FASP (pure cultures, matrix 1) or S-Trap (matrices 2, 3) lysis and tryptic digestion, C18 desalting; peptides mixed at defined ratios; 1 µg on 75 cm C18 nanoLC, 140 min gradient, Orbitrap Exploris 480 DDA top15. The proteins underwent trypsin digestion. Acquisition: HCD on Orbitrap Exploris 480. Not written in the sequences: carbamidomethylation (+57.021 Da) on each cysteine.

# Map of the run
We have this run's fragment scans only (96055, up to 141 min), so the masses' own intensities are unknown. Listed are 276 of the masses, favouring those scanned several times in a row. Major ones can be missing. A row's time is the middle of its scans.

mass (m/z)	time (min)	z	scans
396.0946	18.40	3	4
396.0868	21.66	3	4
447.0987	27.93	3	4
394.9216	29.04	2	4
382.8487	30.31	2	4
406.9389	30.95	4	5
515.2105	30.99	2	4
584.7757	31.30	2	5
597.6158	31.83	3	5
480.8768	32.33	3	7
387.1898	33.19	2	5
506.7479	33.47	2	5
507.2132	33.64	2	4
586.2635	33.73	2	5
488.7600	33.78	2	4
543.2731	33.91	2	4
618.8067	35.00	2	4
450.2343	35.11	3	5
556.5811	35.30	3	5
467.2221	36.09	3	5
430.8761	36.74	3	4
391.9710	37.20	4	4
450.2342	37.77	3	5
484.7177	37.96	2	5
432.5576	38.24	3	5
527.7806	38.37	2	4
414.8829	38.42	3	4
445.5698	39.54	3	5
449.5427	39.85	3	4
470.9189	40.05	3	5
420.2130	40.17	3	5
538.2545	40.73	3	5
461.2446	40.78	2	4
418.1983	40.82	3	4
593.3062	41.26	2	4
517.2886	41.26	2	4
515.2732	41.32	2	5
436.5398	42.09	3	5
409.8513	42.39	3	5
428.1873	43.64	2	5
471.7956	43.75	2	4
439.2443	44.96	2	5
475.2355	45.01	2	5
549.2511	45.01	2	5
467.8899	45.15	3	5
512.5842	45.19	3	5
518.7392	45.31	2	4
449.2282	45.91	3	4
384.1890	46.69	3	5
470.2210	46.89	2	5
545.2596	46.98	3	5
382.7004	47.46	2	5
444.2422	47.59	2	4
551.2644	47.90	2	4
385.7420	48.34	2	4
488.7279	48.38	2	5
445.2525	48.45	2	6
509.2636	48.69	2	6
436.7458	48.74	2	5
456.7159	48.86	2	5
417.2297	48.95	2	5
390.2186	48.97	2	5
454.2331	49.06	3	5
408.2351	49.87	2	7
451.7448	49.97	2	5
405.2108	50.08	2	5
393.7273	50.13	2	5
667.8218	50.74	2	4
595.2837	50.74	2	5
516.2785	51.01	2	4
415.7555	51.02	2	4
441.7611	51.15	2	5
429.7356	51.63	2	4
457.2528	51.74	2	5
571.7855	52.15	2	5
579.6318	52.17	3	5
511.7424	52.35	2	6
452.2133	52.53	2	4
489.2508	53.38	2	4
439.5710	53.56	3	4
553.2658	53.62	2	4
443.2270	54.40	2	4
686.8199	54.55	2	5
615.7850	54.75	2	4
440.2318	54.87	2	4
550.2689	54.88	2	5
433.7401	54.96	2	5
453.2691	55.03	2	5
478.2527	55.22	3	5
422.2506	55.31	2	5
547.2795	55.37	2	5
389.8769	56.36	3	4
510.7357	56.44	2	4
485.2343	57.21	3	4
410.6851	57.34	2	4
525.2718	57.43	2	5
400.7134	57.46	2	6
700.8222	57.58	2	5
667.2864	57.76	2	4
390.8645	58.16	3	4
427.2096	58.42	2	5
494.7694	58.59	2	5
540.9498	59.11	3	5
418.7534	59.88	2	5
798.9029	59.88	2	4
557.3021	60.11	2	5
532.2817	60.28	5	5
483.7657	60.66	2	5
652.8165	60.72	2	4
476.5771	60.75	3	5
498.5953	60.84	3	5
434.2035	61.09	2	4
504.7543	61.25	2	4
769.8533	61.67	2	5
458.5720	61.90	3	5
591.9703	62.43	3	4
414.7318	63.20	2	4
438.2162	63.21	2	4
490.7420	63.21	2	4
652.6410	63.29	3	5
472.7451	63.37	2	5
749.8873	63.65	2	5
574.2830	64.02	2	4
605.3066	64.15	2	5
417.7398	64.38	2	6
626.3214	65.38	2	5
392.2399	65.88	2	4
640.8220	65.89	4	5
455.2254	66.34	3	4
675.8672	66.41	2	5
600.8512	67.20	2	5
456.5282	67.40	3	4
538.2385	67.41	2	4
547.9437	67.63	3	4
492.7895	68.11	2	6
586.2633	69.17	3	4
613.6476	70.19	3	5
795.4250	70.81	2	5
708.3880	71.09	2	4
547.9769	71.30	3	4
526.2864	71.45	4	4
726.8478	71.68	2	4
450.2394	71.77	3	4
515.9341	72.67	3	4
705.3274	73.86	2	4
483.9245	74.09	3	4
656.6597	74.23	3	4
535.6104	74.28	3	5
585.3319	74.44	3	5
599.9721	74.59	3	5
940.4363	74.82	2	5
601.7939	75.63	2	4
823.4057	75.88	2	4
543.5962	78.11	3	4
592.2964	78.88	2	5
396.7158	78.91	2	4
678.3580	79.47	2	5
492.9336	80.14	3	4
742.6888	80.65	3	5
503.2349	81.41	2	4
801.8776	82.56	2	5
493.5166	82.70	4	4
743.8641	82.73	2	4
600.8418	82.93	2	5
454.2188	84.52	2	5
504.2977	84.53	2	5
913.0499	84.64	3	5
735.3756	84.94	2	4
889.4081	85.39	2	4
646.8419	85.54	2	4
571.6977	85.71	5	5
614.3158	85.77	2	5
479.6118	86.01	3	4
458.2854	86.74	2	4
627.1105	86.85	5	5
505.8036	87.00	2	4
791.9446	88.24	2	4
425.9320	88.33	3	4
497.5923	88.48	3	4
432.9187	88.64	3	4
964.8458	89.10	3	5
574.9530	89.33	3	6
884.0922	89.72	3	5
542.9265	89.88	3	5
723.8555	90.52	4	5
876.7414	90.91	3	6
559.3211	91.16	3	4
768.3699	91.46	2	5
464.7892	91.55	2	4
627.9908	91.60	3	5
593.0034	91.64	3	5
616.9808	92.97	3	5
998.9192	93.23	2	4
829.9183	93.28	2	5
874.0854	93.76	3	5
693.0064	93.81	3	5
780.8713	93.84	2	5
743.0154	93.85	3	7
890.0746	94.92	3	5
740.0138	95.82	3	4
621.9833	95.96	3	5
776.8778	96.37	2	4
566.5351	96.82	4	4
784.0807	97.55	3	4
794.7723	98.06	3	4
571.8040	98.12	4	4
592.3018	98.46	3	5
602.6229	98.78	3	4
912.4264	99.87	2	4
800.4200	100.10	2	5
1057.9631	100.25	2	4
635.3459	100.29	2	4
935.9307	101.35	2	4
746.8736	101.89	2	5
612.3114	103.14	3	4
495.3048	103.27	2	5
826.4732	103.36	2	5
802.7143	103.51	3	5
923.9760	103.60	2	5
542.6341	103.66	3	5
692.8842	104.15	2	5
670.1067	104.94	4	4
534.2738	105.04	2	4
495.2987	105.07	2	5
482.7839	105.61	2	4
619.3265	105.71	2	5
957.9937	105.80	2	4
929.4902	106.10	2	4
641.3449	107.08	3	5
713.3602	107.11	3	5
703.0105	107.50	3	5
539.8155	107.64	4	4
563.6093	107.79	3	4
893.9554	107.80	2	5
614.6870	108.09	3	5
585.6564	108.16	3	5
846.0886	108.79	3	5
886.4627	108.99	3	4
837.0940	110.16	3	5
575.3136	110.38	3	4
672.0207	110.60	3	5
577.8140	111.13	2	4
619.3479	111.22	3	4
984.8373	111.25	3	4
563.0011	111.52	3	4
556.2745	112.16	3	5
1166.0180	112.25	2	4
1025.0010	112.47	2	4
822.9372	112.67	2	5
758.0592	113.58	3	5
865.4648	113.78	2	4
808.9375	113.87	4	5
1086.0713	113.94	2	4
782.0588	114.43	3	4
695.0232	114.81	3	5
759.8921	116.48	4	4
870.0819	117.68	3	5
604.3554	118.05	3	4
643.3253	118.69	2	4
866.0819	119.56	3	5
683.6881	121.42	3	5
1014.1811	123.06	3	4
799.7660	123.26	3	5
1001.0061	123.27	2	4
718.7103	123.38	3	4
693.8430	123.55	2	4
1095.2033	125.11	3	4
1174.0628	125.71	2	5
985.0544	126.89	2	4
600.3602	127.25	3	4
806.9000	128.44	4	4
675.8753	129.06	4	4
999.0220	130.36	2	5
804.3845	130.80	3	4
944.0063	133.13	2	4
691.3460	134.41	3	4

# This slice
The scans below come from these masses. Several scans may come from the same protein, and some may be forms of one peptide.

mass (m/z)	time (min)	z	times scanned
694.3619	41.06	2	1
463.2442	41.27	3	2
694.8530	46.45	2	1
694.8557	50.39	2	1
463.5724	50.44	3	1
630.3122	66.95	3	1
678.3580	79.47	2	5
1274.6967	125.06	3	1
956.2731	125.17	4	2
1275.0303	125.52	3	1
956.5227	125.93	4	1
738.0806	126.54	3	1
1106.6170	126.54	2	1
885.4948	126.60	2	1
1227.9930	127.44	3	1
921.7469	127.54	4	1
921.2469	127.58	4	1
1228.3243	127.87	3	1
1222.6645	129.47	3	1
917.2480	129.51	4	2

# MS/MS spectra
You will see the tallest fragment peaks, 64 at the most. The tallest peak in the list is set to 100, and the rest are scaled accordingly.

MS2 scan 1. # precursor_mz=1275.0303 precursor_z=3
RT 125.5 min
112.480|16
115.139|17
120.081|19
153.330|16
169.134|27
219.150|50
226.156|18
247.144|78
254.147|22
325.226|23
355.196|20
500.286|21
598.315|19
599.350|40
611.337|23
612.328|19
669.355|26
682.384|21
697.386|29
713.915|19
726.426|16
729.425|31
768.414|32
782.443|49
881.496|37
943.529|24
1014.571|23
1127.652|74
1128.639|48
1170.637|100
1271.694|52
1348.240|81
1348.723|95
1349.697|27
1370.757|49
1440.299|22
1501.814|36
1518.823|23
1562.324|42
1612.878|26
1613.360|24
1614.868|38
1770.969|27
ID: FVVGPVTSGVAIPVSDVLAEN[Deamidated]GVLMVTPTATAPDLTKR, probability 85%
Marked peaks: imm(F) 120.081 | a2 219.150 | b2 247.144 | internal GPVT 355.196 | b5 500.286 | b6 599.350 | internal PVSDVL 611.337 | b7-H2O 682.384 | y6 729.425 | y7-H2O 782.443 | b10 943.529 | b11 1014.571 | b12 1127.652 | y11 1170.637 | y12 1271.694 | y26++ 1348.723 | y13 1370.757 | y14 1501.814 | y30++ 1518.823 | y31++ 1562.324 | y32++ 1612.878 | y15 1614.868 | y17 1770.969

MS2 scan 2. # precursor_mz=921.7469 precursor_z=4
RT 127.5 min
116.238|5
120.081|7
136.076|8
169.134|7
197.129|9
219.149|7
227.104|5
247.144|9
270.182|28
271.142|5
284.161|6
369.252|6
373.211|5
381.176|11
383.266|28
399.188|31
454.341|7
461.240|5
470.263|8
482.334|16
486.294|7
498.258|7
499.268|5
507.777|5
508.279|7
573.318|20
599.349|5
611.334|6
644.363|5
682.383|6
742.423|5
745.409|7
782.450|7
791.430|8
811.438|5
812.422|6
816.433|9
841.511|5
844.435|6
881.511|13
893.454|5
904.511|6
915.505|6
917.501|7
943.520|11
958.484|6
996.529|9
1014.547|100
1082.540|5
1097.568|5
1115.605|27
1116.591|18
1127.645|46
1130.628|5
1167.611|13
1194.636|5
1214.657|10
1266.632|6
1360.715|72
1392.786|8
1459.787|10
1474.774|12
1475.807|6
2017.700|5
ID: FVVGPVTSGVAIPVSDVLAENGVLM[Oxidation]VTPTATAPDLTK with an M+2 precursor, probability 45%; or FVVGPVTSGVAIPVSDVLAEN[Deamidated]GVLM[Oxidation]VTPTATAPDLTK with an M+1 precursor, probability 45%
The 1 Da shift has two readings: isotope or deamidation.
Marked peaks (first sequence): imm(F) 120.081 | internal PV-CO 169.134 | internal PV 197.129 | a2 219.149 | b2 247.144 | internal GVL 270.182 | internal NGV 271.142 | internal PVS 284.161 | y7++ 373.211 | internal PVSD 399.188 | internal LM[Oxidation]VT 461.240 | internal PVSDV 498.258 | y10-NH3++ 499.268 | y10++ 507.777 | y10++ M+1 508.279 | y5 573.318 | b6 599.349 | y6 644.363 | b7-H2O 682.383 | y7 745.409 | y8 816.433 | y9 917.501 | b10 943.520 | y10-H2O 996.529 | b11 1014.547 | y11-H2O 1097.568 | y11 1115.605 | b12 1127.645 | y12 1214.657 | b15-H2O 1392.786 | y14 1474.774

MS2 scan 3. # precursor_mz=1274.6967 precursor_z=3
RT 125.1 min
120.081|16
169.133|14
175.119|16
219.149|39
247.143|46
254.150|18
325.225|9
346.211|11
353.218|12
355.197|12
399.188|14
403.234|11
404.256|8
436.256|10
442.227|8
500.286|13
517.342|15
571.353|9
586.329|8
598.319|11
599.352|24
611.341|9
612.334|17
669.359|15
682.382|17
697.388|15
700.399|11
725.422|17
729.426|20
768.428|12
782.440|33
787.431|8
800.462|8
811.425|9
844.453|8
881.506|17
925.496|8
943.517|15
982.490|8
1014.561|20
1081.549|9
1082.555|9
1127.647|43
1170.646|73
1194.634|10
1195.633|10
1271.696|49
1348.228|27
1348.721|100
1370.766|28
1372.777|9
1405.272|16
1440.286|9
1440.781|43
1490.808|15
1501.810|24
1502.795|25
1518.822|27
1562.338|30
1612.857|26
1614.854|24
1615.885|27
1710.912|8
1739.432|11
Against scan 1, the neutral mass is about 1.00 Da lighter. Shared peaks include scan 1's b10, b11, b12, y6, y11, y12, y13 and y14. Shifted by that mass, divided by the ion's charge: that scan's y26++ to 1348.228.
ID: FVVGPVTSGVAIPVSDVLAENGVLMVTPTATAPDLTKR, probability 99%
Marked peaks: imm(F) 120.081 | y1 175.119 | a2 219.149 | b2 247.143 | internal VGP 254.150 | b3 346.211 | internal VVGP 353.218 | internal GPVT 355.197 | internal PVSD 399.188 | b4 403.234 | y3 404.256 | internal PVTSG 442.227 | b5 500.286 | y4 517.342 | b6 599.352 | internal PVSDVL 611.341 | b7-H2O 682.382 | b7 700.399 | y6 729.426 | y7-H2O 782.440 | b8 787.431 | y7 800.462 | b9 844.453 | b10-H2O 925.496 | b10 943.517 | b11 1014.561 | b12 1127.647 | y11 1170.646 | y12 1271.696 | y26++ 1348.228 | y13 1370.766 | y28++ 1440.286 | y14 1501.810

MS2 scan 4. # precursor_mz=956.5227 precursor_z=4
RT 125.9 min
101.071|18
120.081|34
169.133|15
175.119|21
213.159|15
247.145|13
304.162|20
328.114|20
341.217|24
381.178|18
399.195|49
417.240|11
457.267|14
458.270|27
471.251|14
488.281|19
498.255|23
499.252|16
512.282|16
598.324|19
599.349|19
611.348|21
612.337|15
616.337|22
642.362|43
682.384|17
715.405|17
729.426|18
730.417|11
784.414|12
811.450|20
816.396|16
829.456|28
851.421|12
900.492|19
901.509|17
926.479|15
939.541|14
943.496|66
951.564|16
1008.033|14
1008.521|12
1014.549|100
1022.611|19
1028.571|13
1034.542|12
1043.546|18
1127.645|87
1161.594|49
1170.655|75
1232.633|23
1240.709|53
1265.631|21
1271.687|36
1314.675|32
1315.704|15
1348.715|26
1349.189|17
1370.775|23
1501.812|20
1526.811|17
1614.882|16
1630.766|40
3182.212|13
The same neutral mass as scan 1, at another charge and at about the same time. The peaks in common include scan 1's b12, y6, y11, y12, y13, y14, y15 and y26++.
ID: FVVGPVTSGVAIPVSDVLAEN[Deamidated]GVLMVTPTATAPDLTKR, probability 85%
Marked peaks: imm(F) 120.081 | y1 175.119 | internal VL 213.159 | b2 247.145 | internal GVAI 341.217 | internal PVSDV 498.255 | b6 599.349 | b7-H2O 682.384 | y6 729.426 | y8 901.509 | y18++ 943.496 | y19++ 1008.033 | b11 1014.549 | y20-H2O++ 1034.542 | y20++ 1043.546 | b12 1127.645 | y11 1170.655 | y12 1271.687 | y26++ 1348.715 | y13 1370.775 | y14 1501.812 | y15 1614.882

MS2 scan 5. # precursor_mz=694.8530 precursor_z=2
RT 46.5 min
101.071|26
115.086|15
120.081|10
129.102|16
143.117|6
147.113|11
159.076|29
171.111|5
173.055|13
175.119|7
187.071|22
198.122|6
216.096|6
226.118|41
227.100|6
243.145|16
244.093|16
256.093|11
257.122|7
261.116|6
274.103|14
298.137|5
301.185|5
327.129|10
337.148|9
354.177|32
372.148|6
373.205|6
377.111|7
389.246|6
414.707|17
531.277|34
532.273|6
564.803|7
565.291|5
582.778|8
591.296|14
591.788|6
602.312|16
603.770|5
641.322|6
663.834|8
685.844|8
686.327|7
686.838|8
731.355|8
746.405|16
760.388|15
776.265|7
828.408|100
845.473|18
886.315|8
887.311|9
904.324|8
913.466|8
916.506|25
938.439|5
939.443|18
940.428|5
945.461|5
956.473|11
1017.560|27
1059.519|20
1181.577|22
ID: N[Deamidated]GAQTAVDEINKK, probability 98%
Marked peaks: imm(Q) 101.071 | y1-H2O 129.102 | y1 147.113 | b2 173.055 | a3 216.096 | b3 244.093 | b4 372.148 | y3 389.246 | y10-NH3++ 564.803 | p-H2O++ 685.844 | y6 746.405 | y7 845.473 | y8 916.506 | y9 1017.560

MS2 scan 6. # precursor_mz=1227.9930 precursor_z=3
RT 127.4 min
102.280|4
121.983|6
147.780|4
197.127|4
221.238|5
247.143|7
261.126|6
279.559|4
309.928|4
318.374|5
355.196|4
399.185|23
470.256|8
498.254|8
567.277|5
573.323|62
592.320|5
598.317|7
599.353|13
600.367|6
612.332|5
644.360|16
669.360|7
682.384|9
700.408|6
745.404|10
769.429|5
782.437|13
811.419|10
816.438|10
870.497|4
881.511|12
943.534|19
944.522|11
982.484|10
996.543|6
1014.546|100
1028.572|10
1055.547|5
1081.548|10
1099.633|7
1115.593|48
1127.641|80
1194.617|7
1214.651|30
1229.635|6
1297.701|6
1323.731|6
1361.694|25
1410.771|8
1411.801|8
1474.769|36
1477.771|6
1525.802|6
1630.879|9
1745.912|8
Relative to scan 3, this peptide measures about 140.11 Da lighter. Shared peaks include scan 3's b2, b6, b7, b10, b11 and b12. Shifted by that mass: scan 3's y14 to 1361.694 (y13 here).
ID: FVVGPVTSGVAIPVSDVLAENGVLM[Oxidation]VTPTATAPDLTK, probability 99%
Marked peaks: internal PV 197.127 | b2 247.143 | internal LM[Oxidation] 261.126 | internal GPVT 355.196 | internal PVSD 399.185 | internal PVSDV 498.254 | y5 573.323 | b6 599.353 | y6 644.360 | b7-H2O 682.384 | b7 700.408 | y7 745.404 | b8-H2O 769.429 | y8 816.438 | b10 943.534 | b11-H2O 996.543 | b11 1014.546 | y11 1115.593 | b12 1127.641 | y12 1214.651 | y24++ 1229.635 | y13-CH4SO 1297.701 | y13 1361.694 | b15 1410.771 | y14 1474.769 | b16 1525.802 | y16 1630.879

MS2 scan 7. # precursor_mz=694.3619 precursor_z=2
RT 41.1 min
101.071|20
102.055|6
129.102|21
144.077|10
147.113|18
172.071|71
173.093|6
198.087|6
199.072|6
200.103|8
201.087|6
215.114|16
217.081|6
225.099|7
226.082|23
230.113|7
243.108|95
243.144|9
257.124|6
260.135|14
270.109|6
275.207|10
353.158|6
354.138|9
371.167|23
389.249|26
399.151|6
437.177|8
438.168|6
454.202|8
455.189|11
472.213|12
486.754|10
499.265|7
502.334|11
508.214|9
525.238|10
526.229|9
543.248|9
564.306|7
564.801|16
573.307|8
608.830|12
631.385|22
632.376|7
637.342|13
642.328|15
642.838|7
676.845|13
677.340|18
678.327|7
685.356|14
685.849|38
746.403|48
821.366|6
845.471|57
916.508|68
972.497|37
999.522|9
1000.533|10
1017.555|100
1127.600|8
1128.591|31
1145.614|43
Compared with scan 5, this peptide measures about 0.98 Da lighter. The peaks in common include that scan's y1, y3, y6, y7, y8 and y9. Moved by the same mass: scan 5's b2 to 172.071, b3 to 243.108, b4 to 371.167.
ID: NGAQTAVDEINKK, probability 99%
Marked peaks: imm(Q) 101.071 | imm(E) 102.055 | y1-H2O 129.102 | a2 144.077 | y1 147.113 | b2 172.071 | internal TA 173.093 | internal AQ 200.103 | a3 215.114 | b3-H2O 225.099 | b3-NH3 226.082 | internal QT 230.113 | b3 243.108 | internal NK 243.144 | internal GAQ 257.124 | y2 275.207 | b4-H2O 353.158 | b4-NH3 354.138 | b4 371.167 | y3 389.249 | b5-H2O 454.202 | b5-NH3 455.189 | b5 472.213 | y4 502.334 | b6-H2O 525.238 | b6-NH3 526.229 | b6 543.248 | y10-H2O++ 564.306 | y10-NH3++ 564.801 | y10++ 573.307 | y11++ 608.830 | y12++ 637.342 | p-H2O++ 685.356 | p-NH3++ 685.849 | y6 746.403 | y7 845.471 | y8 916.508 | y9-NH3 1000.533 | y9 1017.555 | y10-H2O 1127.600 | y10-NH3 1128.591 | y10 1145.614

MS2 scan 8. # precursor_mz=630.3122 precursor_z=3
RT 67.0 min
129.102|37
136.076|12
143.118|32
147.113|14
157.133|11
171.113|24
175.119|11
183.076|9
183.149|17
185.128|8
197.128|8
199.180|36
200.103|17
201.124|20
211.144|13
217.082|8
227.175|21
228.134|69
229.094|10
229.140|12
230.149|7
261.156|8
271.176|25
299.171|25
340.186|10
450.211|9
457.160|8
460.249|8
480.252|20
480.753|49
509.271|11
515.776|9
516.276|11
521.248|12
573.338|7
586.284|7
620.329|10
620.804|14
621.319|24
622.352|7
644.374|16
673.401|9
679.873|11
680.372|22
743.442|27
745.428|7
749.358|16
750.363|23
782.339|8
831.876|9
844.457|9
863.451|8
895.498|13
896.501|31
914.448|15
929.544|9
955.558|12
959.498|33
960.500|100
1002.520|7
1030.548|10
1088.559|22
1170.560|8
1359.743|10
ID: unknown
Some peaks fit a peptide that may have been co-isolated: LSESVVALGQGAK, charge 2, m/z 629.86; its peaks: y1 147.113 | b2 201.124 | y5 460.249 | y6 573.338 | y7 644.374 | y8 743.442 | y10 929.544

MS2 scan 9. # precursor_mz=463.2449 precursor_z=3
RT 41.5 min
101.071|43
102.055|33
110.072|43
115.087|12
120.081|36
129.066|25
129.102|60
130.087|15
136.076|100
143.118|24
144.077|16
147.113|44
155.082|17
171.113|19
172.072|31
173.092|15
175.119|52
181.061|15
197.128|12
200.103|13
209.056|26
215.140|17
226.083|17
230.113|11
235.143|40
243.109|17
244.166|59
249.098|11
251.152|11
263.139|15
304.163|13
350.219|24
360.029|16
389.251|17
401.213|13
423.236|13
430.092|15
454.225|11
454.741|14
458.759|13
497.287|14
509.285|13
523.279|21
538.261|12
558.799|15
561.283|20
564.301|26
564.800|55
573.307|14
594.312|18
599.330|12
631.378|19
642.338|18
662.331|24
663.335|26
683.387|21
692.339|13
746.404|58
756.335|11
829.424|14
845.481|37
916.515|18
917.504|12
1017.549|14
Same neutral mass as scan 7, at another charge and at about the same time. The peaks in common include that scan's b3, y1, y3, y6, y7, y8, y9 and y10++.
ID: NGAQTAVDEINKK, probability 99%
Marked peaks: imm(Q) 101.071 | imm(E) 102.055 | y1-H2O 129.102 | y1-NH3 130.087 | a2 144.077 | y1 147.113 | b2 172.072 | b3-NH3 226.083 | b3 243.109 | y3 389.251 | y7++ 423.236 | y8++ 458.759 | y9++ 509.285 | y10-H2O++ 564.301 | y10-NH3++ 564.800 | y10++ 573.307 | y5 631.378 | y6 746.404 | y7 845.481 | y8 916.515 | y9 1017.549

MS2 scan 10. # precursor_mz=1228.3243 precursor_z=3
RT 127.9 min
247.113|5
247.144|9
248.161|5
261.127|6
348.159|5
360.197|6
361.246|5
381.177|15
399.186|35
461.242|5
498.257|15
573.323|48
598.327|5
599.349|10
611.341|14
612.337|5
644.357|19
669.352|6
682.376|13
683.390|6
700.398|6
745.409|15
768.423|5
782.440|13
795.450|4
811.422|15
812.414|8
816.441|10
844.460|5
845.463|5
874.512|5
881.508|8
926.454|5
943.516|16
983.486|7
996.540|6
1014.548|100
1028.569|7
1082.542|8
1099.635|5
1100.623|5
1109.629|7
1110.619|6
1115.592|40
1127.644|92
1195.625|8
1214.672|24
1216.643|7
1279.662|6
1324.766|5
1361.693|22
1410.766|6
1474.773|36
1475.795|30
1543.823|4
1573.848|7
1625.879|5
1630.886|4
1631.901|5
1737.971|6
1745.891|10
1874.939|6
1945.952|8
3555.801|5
Against scan 6, the neutral mass is about 0.99 Da heavier. The peaks in common include scan 6's y6, y7, y8, y11, y12, y13, y14 and y16.
ID: FVVGPVTSGVAIPVSDVLAEN[Deamidated]GVLM[Oxidation]VTPTATAPDLTK, probability 98%
Marked peaks: internal M[Oxidation]V 247.113 | b2 247.144 | y2 248.161 | internal LM[Oxidation] 261.127 | internal M[Oxidation]VT 348.159 | internal VLM[Oxidation] 360.197 | y3 361.246 | internal PVSD 399.186 | internal LM[Oxidation]VT 461.242 | internal PVSDV 498.257 | y5 573.323 | b6 599.349 | internal PVSDVL 611.341 | y6 644.357 | b7 700.398 | y7 745.409 | y8 816.441 | b9 844.460 | b9 M+1 845.463 | b10 943.516 | b11-H2O 996.540 | b11 1014.548 | b12-H2O 1109.629 | y11 1115.592 | b12 1127.644 | y12 1214.672 | y13 1361.693 | y14 1474.773 | y15 1573.848 | y16 1630.886 | y16 M+1 1631.901 | b18 1737.971 | y17 1745.891 | y18 1874.939 | y19 1945.952

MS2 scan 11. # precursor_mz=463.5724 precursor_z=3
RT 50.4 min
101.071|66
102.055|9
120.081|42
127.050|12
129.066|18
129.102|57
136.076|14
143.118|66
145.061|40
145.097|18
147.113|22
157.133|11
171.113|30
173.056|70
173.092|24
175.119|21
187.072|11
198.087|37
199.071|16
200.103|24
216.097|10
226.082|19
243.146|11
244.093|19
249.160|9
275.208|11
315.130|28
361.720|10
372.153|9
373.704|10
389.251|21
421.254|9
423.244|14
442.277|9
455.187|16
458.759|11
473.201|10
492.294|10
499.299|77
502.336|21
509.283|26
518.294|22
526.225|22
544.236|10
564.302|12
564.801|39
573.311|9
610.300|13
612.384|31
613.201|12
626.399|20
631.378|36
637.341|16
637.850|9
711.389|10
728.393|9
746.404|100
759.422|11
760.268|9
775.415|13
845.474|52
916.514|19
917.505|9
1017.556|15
The same neutral mass as scan 5, at another charge, but 4 min later. The peaks in common include that scan's b3, b4, y1, y3, y6, y7, y8 and y9.
ID: N[Deamidated]GAQTAVDEINKK, probability 99%
Marked peaks: imm(Q) 101.071 | imm(E) 102.055 | internal GA 129.066 | y1-H2O 129.102 | internal AV-CO 143.118 | a2 145.061 | internal TA-CO 145.097 | y1 147.113 | internal AV 171.113 | b2 173.056 | internal TA 173.092 | internal AQ 200.103 | a3 216.097 | b3-H2O 226.082 | internal NK 243.146 | b3 244.093 | y2 275.208 | b4 372.153 | y6++ 373.704 | y3 389.251 | y7++ 423.244 | b5-H2O 455.187 | y8++ 458.759 | b5 473.201 | y4 502.336 | y9++ 509.283 | b6-H2O 526.225 | b6 544.236 | y10-H2O++ 564.302 | y10-NH3++ 564.801 | y10++ 573.311 | y5 631.378 | y12++ 637.341 | y6-H2O 728.393 | y6 746.404 | y7 845.474 | y8 916.514 | y9 1017.556

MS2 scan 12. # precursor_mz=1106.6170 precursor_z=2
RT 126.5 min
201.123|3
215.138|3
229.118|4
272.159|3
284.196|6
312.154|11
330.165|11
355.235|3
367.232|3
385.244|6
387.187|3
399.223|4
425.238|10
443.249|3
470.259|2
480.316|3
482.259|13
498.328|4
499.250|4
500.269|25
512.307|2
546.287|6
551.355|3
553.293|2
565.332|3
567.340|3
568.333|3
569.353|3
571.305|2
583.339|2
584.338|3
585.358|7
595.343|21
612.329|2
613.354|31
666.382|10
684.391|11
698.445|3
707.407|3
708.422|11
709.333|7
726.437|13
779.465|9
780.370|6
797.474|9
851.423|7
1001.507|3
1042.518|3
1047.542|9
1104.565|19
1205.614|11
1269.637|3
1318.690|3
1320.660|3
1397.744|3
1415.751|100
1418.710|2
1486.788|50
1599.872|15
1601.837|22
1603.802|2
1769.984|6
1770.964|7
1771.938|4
ID: DITIGLIAPLTGPVAAYGDQVK, probability 99%
Marked peaks: a2 201.123 | internal IT 215.138 | b2 229.118 | internal TIG 272.159 | internal IGL 284.196 | b3-H2O 312.154 | b3 330.165 | internal GLIA 355.235 | internal ITIG 385.244 | b4-H2O 425.238 | b4 443.249 | b5-H2O 482.259 | b5 500.269 | y5 546.287 | internal PLTGPV 565.332 | a6 585.358 | b6-H2O 595.343 | b6 613.354 | a7 698.445 | b7-H2O 708.422 | b7 726.437 | b8-H2O 779.465 | b8 797.474 | y8 851.423 | y10 1047.542 | y11 1104.565 | y12 1205.614 | y13 1318.690 | y14-H2O 1397.744 | y14 1415.751 | y15 1486.788 | y16 1599.872 | y18 1769.984

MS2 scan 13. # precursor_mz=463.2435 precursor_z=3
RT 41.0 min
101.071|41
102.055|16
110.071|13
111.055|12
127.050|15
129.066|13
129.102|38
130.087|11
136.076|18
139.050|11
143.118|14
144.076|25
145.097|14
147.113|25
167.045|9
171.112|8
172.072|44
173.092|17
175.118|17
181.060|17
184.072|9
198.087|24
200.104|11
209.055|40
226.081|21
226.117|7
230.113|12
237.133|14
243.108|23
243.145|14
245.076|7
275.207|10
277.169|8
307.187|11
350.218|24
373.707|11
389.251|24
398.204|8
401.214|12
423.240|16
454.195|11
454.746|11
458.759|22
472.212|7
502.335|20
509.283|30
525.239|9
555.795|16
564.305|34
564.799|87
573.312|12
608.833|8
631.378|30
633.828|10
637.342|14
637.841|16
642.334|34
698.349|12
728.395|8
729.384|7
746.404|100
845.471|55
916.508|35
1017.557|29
The same neutral mass as scan 7, at another charge and at about the same time. The peaks in common include scan 7's y4, y6, y7, y8, y9, y10++, y11++ and y12++.
ID: NGAQTAVDEINKK, probability 99%
Marked peaks: imm(Q) 101.071 | imm(E) 102.055 | internal GA 129.066 | y1-H2O 129.102 | y1-NH3 130.087 | internal AV-CO 143.118 | a2 144.076 | internal TA-CO 145.097 | y1 147.113 | internal AV 171.112 | b2 172.072 | internal TA 173.092 | internal AQ 200.104 | b3-NH3 226.081 | internal QT 230.113 | b3 243.108 | internal NK 243.145 | internal DE 245.076 | y2 275.207 | y5-H2O++ 307.187 | y6++ 373.707 | y3 389.251 | y7++ 423.240 | y8++ 458.759 | b5 472.212 | y4 502.335 | y9++ 509.283 | b6-H2O 525.239 | y10-H2O++ 564.305 | y10-NH3++ 564.799 | y10++ 573.312 | y11++ 608.833 | y5 631.378 | y12++ 637.342 | y12++ M+1 637.841 | y6-H2O 728.395 | y6-NH3 729.384 | y6 746.404 | y7 845.471 | y8 916.508 | y9 1017.557

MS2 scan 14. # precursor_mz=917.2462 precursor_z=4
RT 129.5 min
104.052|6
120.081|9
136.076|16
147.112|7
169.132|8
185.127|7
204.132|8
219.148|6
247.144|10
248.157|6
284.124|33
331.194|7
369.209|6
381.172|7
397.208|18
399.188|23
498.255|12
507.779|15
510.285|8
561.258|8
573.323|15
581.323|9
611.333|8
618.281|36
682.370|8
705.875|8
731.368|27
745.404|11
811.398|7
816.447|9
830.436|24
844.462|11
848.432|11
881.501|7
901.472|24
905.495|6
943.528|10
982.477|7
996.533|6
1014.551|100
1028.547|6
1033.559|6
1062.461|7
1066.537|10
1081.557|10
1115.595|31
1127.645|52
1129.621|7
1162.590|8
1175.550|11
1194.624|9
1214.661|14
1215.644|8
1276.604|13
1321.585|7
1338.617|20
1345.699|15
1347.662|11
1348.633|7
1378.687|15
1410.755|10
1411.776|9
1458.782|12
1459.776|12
Relative to scan 6, this peptide measures about 16.00 Da lighter. Recurring here: scan 6's b10, b11, b12, y5, y7, y8, y11 and y12. Shifted by that mass: that scan's y13 to 1345.699, y14 to 1458.782.
ID: FVVGPVTSGVAIPVSDVLAENGVLMVTPTATAPDLTK, probability 90%
Marked peaks: imm(M) 104.052 | imm(F) 120.081 | y1 147.112 | internal AI 185.127 | a2 219.148 | b2 247.144 | y2 248.157 | internal APD 284.124 | internal APDL 397.208 | internal PVSD 399.188 | internal PVSDV 498.255 | y10++ 507.779 | y5 573.323 | y7 745.404 | y8 816.447 | b9 844.462 | b10 943.528 | b11-H2O 996.533 | b11 1014.551 | y11 1115.595 | b12 1127.645 | y12 1214.661 | y13 1345.699 | y28++ 1411.776 | y14 1458.782 | y14 M+1 1459.776
Likely co-fragmented peptide: VTALDNADFDLYPGEILAVIGDNGAGK, charge 3, m/z 916.79; its peaks: y2 204.132 | y6 561.258 | y7 618.281 | y8 731.368 | y9 830.436 | y10 901.472 | b11 1175.550 | b12 1338.617 | y15 1410.755

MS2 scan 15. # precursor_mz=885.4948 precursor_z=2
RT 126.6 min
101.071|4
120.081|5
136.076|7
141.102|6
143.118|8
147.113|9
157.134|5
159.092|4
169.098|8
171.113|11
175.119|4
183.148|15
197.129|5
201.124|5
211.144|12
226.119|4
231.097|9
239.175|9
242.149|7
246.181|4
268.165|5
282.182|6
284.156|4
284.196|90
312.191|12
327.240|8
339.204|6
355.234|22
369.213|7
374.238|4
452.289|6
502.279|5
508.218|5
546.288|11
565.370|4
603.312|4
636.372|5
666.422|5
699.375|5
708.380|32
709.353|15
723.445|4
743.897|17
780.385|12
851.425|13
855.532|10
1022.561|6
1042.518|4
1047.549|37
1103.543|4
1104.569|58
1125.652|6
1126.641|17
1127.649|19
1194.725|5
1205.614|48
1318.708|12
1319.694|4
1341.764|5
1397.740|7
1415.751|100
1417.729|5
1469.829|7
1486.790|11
Compared with scan 12, the neutral mass is about 442.24 Da lighter. Recurring here: that scan's y5, y8, y10, y11, y12, y13, y14 and y15. Moved by the same mass: scan 12's b6 to 171.113 (b2 here), b7 to 284.196 (b3 here), b8 to 355.234 (b4 here).
ID: GLIAPLTGPVAAYGDQVK, probability 99%
Marked peaks: imm(Q) 101.071 | imm(Y) 136.076 | internal AP-CO 141.102 | a2 143.118 | y1 147.113 | internal AP 169.098 | b2 171.113 | internal PL-CO 183.148 | internal PV 197.129 | internal PL 211.144 | internal VAA 242.149 | y2 246.181 | internal PVA 268.165 | internal IAP 282.182 | b3 284.196 | internal PLT 312.191 | a4 327.240 | internal PVAA 339.204 | b4 355.234 | internal PLTG 369.213 | y3 374.238 | b5 452.289 | y5 546.288 | b6 565.370 | y12++ 603.312 | b7 666.422 | y14-H2O++ 699.375 | y14++ 708.380 | y6 709.353 | b8 723.445 | y15++ 743.897 | y7 780.385 | y8 851.425 | y10 1047.549 | y11 1104.569 | y12 1205.614 | y13 1318.708 | y14-H2O 1397.740 | y14 1415.751 | y15 1486.790

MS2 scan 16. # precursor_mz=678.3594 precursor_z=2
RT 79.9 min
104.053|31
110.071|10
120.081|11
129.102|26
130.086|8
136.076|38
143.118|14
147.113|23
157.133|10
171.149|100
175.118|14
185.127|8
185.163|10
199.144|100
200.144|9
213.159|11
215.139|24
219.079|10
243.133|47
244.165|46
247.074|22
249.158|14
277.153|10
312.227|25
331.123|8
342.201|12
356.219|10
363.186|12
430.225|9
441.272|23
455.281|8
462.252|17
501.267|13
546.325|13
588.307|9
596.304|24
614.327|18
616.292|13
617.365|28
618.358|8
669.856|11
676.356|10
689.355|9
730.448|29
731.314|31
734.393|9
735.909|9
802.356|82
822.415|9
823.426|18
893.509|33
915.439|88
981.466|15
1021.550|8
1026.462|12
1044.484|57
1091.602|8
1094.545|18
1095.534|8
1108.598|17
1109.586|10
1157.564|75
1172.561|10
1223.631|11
ID: VVLELADDAGEPK, probability 99%
Marked peaks: y1-H2O 129.102 | y1-NH3 130.086 | y1 147.113 | internal LA-CO 157.133 | a2 171.149 | internal LA 185.127 | internal VL-CO 185.163 | b2 199.144 | internal VL 213.159 | internal LE-CO 215.139 | internal LE 243.133 | y2 244.165 | b3 312.227 | internal VLE 342.201 | internal LEL 356.219 | y4 430.225 | b4 441.272 | y5 501.267 | y6 616.292 | y7 731.314 | y8 802.356 | y9 915.439 | y10 1044.484 | y11 1157.564

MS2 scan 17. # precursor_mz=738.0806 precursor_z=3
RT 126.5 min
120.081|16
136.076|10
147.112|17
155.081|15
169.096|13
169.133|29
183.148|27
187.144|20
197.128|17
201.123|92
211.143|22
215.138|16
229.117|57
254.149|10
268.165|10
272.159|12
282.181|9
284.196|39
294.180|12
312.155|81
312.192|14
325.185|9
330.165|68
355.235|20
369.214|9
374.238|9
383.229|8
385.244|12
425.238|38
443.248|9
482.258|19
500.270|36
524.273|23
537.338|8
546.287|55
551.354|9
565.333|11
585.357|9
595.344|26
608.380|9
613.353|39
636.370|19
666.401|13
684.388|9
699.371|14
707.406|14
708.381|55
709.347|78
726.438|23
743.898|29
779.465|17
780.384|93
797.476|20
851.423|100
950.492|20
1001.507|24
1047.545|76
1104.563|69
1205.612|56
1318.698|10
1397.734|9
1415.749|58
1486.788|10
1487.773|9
Same neutral mass as scan 12, in a different charge state and at about the same time. Recurring here: scan 12's y5, y8, y10, y11, y12, y13, y14 and y15.
ID: DITIGLIAPLTGPVAAYGDQVK, probability 99%
Marked peaks: imm(Y) 136.076 | y1 147.112 | internal GP 155.081 | internal AP 169.096 | internal PV-CO 169.133 | internal PL-CO 183.148 | internal IT-CO 187.144 | internal PV 197.128 | a2 201.123 | internal PL 211.143 | internal IT 215.138 | b2 229.117 | internal GPV 254.149 | internal PVA 268.165 | internal TIG 272.159 | internal IAP 282.181 | internal IGL 284.196 | internal PLT-H2O 294.180 | b3-H2O 312.155 | internal PLT 312.192 | internal GPVA 325.185 | b3 330.165 | internal GLIA 355.235 | internal PLTG 369.214 | y3 374.238 | internal APLT 383.229 | internal ITIG 385.244 | b4-H2O 425.238 | b4 443.248 | b5-H2O 482.258 | b5 500.270 | y10++ 524.273 | y5 546.287 | internal PLTGPV 565.333 | a6 585.357 | b6-H2O 595.344 | b6 613.353 | y14-H2O++ 699.371 | y14++ 708.381 | y6 709.347 | b7 726.438 | y15++ 743.898 | b8-H2O 779.465 | y7 780.384 | b8 797.476 | y8 851.423 | y9 950.492 | y10 1047.545 | y11 1104.563 | y12 1205.612 | y13 1318.698 | y14-H2O 1397.734 | y14 1415.749 | y15 1486.788

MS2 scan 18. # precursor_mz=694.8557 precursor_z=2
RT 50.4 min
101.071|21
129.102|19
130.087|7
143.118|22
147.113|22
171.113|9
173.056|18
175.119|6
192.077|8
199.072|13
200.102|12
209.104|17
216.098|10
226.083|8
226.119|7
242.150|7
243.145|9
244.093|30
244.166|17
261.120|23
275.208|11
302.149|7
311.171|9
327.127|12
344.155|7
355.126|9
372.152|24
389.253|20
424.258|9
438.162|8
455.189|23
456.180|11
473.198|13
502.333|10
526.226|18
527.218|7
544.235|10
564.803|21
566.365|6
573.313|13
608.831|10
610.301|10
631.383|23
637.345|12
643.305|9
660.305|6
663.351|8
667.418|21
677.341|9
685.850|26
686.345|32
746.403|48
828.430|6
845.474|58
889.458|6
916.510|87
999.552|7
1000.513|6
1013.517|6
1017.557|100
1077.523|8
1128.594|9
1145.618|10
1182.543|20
Same neutral mass as scan 11, at another charge and at about the same time. Shared peaks include that scan's y4, y5, y6, y7, y8, y9, y10++ and y12++.
ID: N[Deamidated]GAQTAVDEINKK, probability 99%
Marked peaks: imm(Q) 101.071 | y1-H2O 129.102 | y1-NH3 130.087 | internal AV-CO 143.118 | y1 147.113 | internal AV 171.113 | b2 173.056 | internal AQ 200.102 | a3 216.098 | b3-H2O 226.083 | internal NK 243.145 | b3 244.093 | y2 275.208 | a4 344.155 | b4-NH3 355.126 | b4 372.152 | y3 389.253 | b5-H2O 455.189 | b5 473.198 | y4 502.333 | b6-H2O 526.226 | b6 544.235 | y10-NH3++ 564.803 | y10++ 573.313 | y11++ 608.831 | y5 631.383 | y12++ 637.345 | b7 643.305 | p-H2O++ 685.850 | p-NH3++ 686.345 | y6 746.403 | y7 845.474 | y8 916.510 | y9-H2O 999.552 | y9 1017.557 | y10-NH3 1128.594 | y10 1145.618

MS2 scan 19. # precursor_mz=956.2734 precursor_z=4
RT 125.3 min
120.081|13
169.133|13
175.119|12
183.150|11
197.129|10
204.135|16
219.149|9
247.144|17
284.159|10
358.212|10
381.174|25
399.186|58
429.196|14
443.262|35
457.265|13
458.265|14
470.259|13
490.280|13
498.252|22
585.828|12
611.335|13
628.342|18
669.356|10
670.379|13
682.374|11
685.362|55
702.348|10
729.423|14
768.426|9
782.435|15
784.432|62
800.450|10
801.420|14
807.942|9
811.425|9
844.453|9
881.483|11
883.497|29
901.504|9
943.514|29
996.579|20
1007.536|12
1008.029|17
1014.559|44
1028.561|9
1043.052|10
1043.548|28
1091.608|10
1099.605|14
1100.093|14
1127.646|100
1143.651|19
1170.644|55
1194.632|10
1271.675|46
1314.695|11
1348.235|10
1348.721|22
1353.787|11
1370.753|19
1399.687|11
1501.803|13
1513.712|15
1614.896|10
Same neutral mass as scan 3, at another charge and at about the same time. Recurring here: scan 3's y1, y6, y7, y11, y12, y13, y14 and y26++.
ID: FVVGPVTSGVAIPVSDVLAENGVLMVTPTATAPDLTKR, probability 90%
Marked peaks: imm(F) 120.081 | internal PV-CO 169.133 | y1 175.119 | internal PV 197.129 | a2 219.149 | b2 247.144 | internal PVS 284.159 | internal PVSD 399.186 | internal PVSDV 498.252 | y11++ 585.828 | internal PVSDVL 611.335 | y6 729.423 | y7 800.450 | y15++ 807.942 | b9 844.453 | y8-H2O 883.497 | y8 901.504 | b10 943.514 | y19++ 1007.536 | y19++ M+1 1008.029 | b11 1014.559 | y20++ 1043.052 | y21++ 1099.605 | b12 1127.646 | y11 1170.644 | y12 1271.675 | y26++ 1348.235 | y13 1370.753 | y14 1501.803 | y15 1614.896

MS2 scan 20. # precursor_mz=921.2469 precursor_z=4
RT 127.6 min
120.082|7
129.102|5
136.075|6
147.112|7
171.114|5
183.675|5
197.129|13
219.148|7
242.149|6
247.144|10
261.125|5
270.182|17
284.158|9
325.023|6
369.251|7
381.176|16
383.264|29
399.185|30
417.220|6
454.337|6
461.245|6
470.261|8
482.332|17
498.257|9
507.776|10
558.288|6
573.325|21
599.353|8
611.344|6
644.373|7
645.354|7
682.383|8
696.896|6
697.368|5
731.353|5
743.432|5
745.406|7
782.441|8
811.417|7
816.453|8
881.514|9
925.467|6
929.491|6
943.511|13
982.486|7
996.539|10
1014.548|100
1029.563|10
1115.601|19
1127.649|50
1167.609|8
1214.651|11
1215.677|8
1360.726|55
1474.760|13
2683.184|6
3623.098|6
Same neutral mass as scan 6, at another charge and at about the same time. Recurring here: that scan's b12, y5, y6, y7, y8, y11, y12 and y14.
ID: FVVGPVTSGVAIPVSDVLAENGVLM[Oxidation]VTPTATAPDLTK, probability 90%
Marked peaks: imm(F) 120.082 | y1-H2O 129.102 | y1 147.112 | internal VA 171.114 | internal PV 197.129 | a2 219.148 | b2 247.144 | internal LM[Oxidation] 261.125 | internal GVL 270.182 | internal PVS 284.158 | internal PVSD 399.185 | internal LM[Oxidation]VT 461.245 | internal PVSDV 498.257 | y10++ 507.776 | y5 573.325 | b6 599.353 | y6 644.373 | b7-H2O 682.383 | y7 745.406 | y8 816.453 | b10 943.511 | b11-H2O 996.539 | b11 1014.548 | y20++ 1029.563 | y11 1115.601 | b12 1127.649 | y12 1214.651 | y14 1474.760

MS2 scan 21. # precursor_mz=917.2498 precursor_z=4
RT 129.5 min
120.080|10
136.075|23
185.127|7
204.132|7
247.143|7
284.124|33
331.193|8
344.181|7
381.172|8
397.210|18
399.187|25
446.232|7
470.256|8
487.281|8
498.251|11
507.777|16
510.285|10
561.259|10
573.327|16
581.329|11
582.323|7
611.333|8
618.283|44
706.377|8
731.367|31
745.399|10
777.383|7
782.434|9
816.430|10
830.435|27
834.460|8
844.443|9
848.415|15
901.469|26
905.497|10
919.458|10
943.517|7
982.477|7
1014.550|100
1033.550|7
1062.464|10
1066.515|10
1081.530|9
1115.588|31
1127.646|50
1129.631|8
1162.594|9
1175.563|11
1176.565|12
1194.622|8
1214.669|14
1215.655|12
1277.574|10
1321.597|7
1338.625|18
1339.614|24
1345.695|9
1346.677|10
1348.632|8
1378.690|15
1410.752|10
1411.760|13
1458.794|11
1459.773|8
Same precursor as scan 14 and at about the same time. The peaks in common include scan 14's y7, y8, y10++, y11, y12, y13, y14 and y28++.
ID: FVVGPVTSGVAIPVSDVLAENGVLMVTPTATAPDLTK, probability 90%
Marked peaks: imm(F) 120.080 | b2 247.143 | internal APD 284.124 | internal PVSD 399.187 | internal PVSDV 498.251 | y10++ 507.777 | y5 573.327 | internal PVSDVL 611.333 | y7 745.399 | y8 816.430 | b9 844.443 | b10 943.517 | b11 1014.550 | y11 1115.588 | b12 1127.646 | y12 1214.669 | y13 1345.695 | y28++ 1411.760 | y14 1458.794
Likely co-fragmented peptide: VTALDNADFDLYPGEILAVIGDNGAGK, charge 3, m/z 916.79; its peaks: y2 204.132 | y5 446.232 | y6 561.259 | y7 618.283 | y8 731.367 | y9 830.435 | y10 901.469 | b10 1062.464 | y15 1410.752

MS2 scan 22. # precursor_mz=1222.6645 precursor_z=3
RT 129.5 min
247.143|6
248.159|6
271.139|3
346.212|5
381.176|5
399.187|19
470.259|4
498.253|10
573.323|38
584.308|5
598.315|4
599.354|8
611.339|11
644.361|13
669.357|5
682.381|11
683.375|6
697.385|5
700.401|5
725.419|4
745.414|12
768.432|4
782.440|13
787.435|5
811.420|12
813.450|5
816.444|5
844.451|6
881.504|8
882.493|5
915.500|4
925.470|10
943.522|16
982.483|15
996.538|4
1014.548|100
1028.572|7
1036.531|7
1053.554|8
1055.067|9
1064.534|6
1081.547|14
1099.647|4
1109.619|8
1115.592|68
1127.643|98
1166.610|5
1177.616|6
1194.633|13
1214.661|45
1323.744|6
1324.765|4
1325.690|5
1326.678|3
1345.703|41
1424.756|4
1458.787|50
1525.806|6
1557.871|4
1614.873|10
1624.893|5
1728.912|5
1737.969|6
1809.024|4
Same neutral mass as scan 21, in a different charge state and at about the same time. The peaks in common include scan 21's b12, y5, y7, y8, y11, y12, y13 and y14.
ID: FVVGPVTSGVAIPVSDVLAENGVLMVTPTATAPDLTK, probability 99%
Marked peaks: b2 247.143 | y2 248.159 | internal NGV 271.139 | b3 346.212 | internal PVSD 399.187 | internal PVSDV 498.253 | y5 573.323 | b6 599.354 | internal PVSDVL 611.339 | y6 644.361 | b7-H2O 682.381 | b7 700.401 | y7 745.414 | b8 787.435 | y8 816.444 | b9 844.451 | b10 943.522 | b11-H2O 996.538 | b11 1014.548 | a12 1099.647 | b12-H2O 1109.619 | y11 1115.592 | b12 1127.643 | y12 1214.661 | y13 1345.703 | y14 1458.787 | b16 1525.806 | y15 1557.871 | y16 1614.873 | b17 1624.893 | y17 1728.912 | b18 1737.969 | b19 1809.024

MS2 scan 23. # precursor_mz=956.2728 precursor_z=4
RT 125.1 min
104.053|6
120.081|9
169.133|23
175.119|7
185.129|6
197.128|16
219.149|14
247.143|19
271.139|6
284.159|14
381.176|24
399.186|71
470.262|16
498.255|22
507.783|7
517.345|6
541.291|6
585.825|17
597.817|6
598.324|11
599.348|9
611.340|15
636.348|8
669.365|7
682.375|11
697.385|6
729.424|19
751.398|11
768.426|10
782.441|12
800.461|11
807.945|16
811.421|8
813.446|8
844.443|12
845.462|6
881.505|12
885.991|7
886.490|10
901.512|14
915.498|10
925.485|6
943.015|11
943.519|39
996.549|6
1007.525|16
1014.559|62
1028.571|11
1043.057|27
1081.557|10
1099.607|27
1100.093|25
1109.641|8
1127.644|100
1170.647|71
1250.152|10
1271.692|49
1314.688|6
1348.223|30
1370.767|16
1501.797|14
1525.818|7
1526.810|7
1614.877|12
Same precursor as scan 19 and at about the same time. The peaks in common include that scan's y13, y14, y15, y15++, y19++, y20++, y21++ and y26++.
ID: FVVGPVTSGVAIPVSDVLAENGVLMVTPTATAPDLTKR, probability 99%
Marked peaks: imm(M) 104.053 | imm(F) 120.081 | internal PV-CO 169.133 | y1 175.119 | internal AI 185.129 | internal PV 197.128 | a2 219.149 | b2 247.143 | internal NGV 271.139 | internal PVS 284.159 | internal PVSD 399.186 | internal PVSDV 498.255 | y4 517.345 | y11++ 585.825 | b6 599.348 | internal PVSDVL 611.340 | y12++ 636.348 | y6 729.424 | y14++ 751.398 | y7-H2O 782.441 | y7 800.461 | y15++ 807.945 | b9 844.443 | y17++ 885.991 | y17++ M+1 886.490 | y8 901.512 | y18++ 943.015 | b10 943.519 | b11-H2O 996.549 | y19++ 1007.525 | b11 1014.559 | y20++ 1043.057 | y21++ 1099.607 | b12-H2O 1109.641 | b12 1127.644 | y11 1170.647 | y24++ 1250.152 | y12 1271.692 | y26++ 1348.223 | y13 1370.767 | y14 1501.797 | b16 1525.818 | b16 M+1 1526.810 | y15 1614.877

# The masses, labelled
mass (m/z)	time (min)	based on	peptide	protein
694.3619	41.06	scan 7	NGAQTAVDEINKK	braC3
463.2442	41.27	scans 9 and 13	NGAQTAVDEINKK	braC3
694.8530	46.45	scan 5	N[Deamidated]GAQTAVDEINKK	braC3
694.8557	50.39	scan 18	N[Deamidated]GAQTAVDEINKK	braC3
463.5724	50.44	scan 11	N[Deamidated]GAQTAVDEINKK	braC3
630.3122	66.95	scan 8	unknown	-
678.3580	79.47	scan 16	VVLELADDAGEPK	braC3
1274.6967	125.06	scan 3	FVVGPVTSGVAIPVSDVLAENGVLMVTPTATAPDLTKR	braC3
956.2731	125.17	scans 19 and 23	FVVGPVTSGVAIPVSDVLAENGVLMVTPTATAPDLTKR	braC3
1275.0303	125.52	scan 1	FVVGPVTSGVAIPVSDVLAEN[Deamidated]GVLMVTPTATAPDLTKR	braC3
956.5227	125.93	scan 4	FVVGPVTSGVAIPVSDVLAEN[Deamidated]GVLMVTPTATAPDLTKR	braC3
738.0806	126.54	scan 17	DITIGLIAPLTGPVAAYGDQVK	braC3
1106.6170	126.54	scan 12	DITIGLIAPLTGPVAAYGDQVK	braC3
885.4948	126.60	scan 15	GLIAPLTGPVAAYGDQVK	braC3
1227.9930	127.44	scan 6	FVVGPVTSGVAIPVSDVLAENGVLM[Oxidation]VTPTATAPDLTK	braC3
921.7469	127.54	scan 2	FVVGPVTSGVAIPVSDVLAENGVLM[Oxidation]VTPTATAPDLTK with an M+2 precursor (uncertain)	braC3
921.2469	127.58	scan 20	FVVGPVTSGVAIPVSDVLAENGVLM[Oxidation]VTPTATAPDLTK	braC3
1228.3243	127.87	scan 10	FVVGPVTSGVAIPVSDVLAEN[Deamidated]GVLM[Oxidation]VTPTATAPDLTK	braC3
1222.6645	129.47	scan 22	FVVGPVTSGVAIPVSDVLAENGVLMVTPTATAPDLTK	braC3
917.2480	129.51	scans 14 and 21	FVVGPVTSGVAIPVSDVLAENGVLMVTPTATAPDLTK	braC3

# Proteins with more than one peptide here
- Scans 1, 2, 3, 4, 5, 6, 7, 9, 10, 11, 12, 13, 14, 15, 16, 17, 18, 19, 20, 21, 22 and 23: 6 peptides of Leu/Ile/Val-binding protein BraC3 (braC3, Q1MDE9, Rhizobium johnstonii). These scans cover residues 23-57, 65-77 and 93-130 of its 367 residues.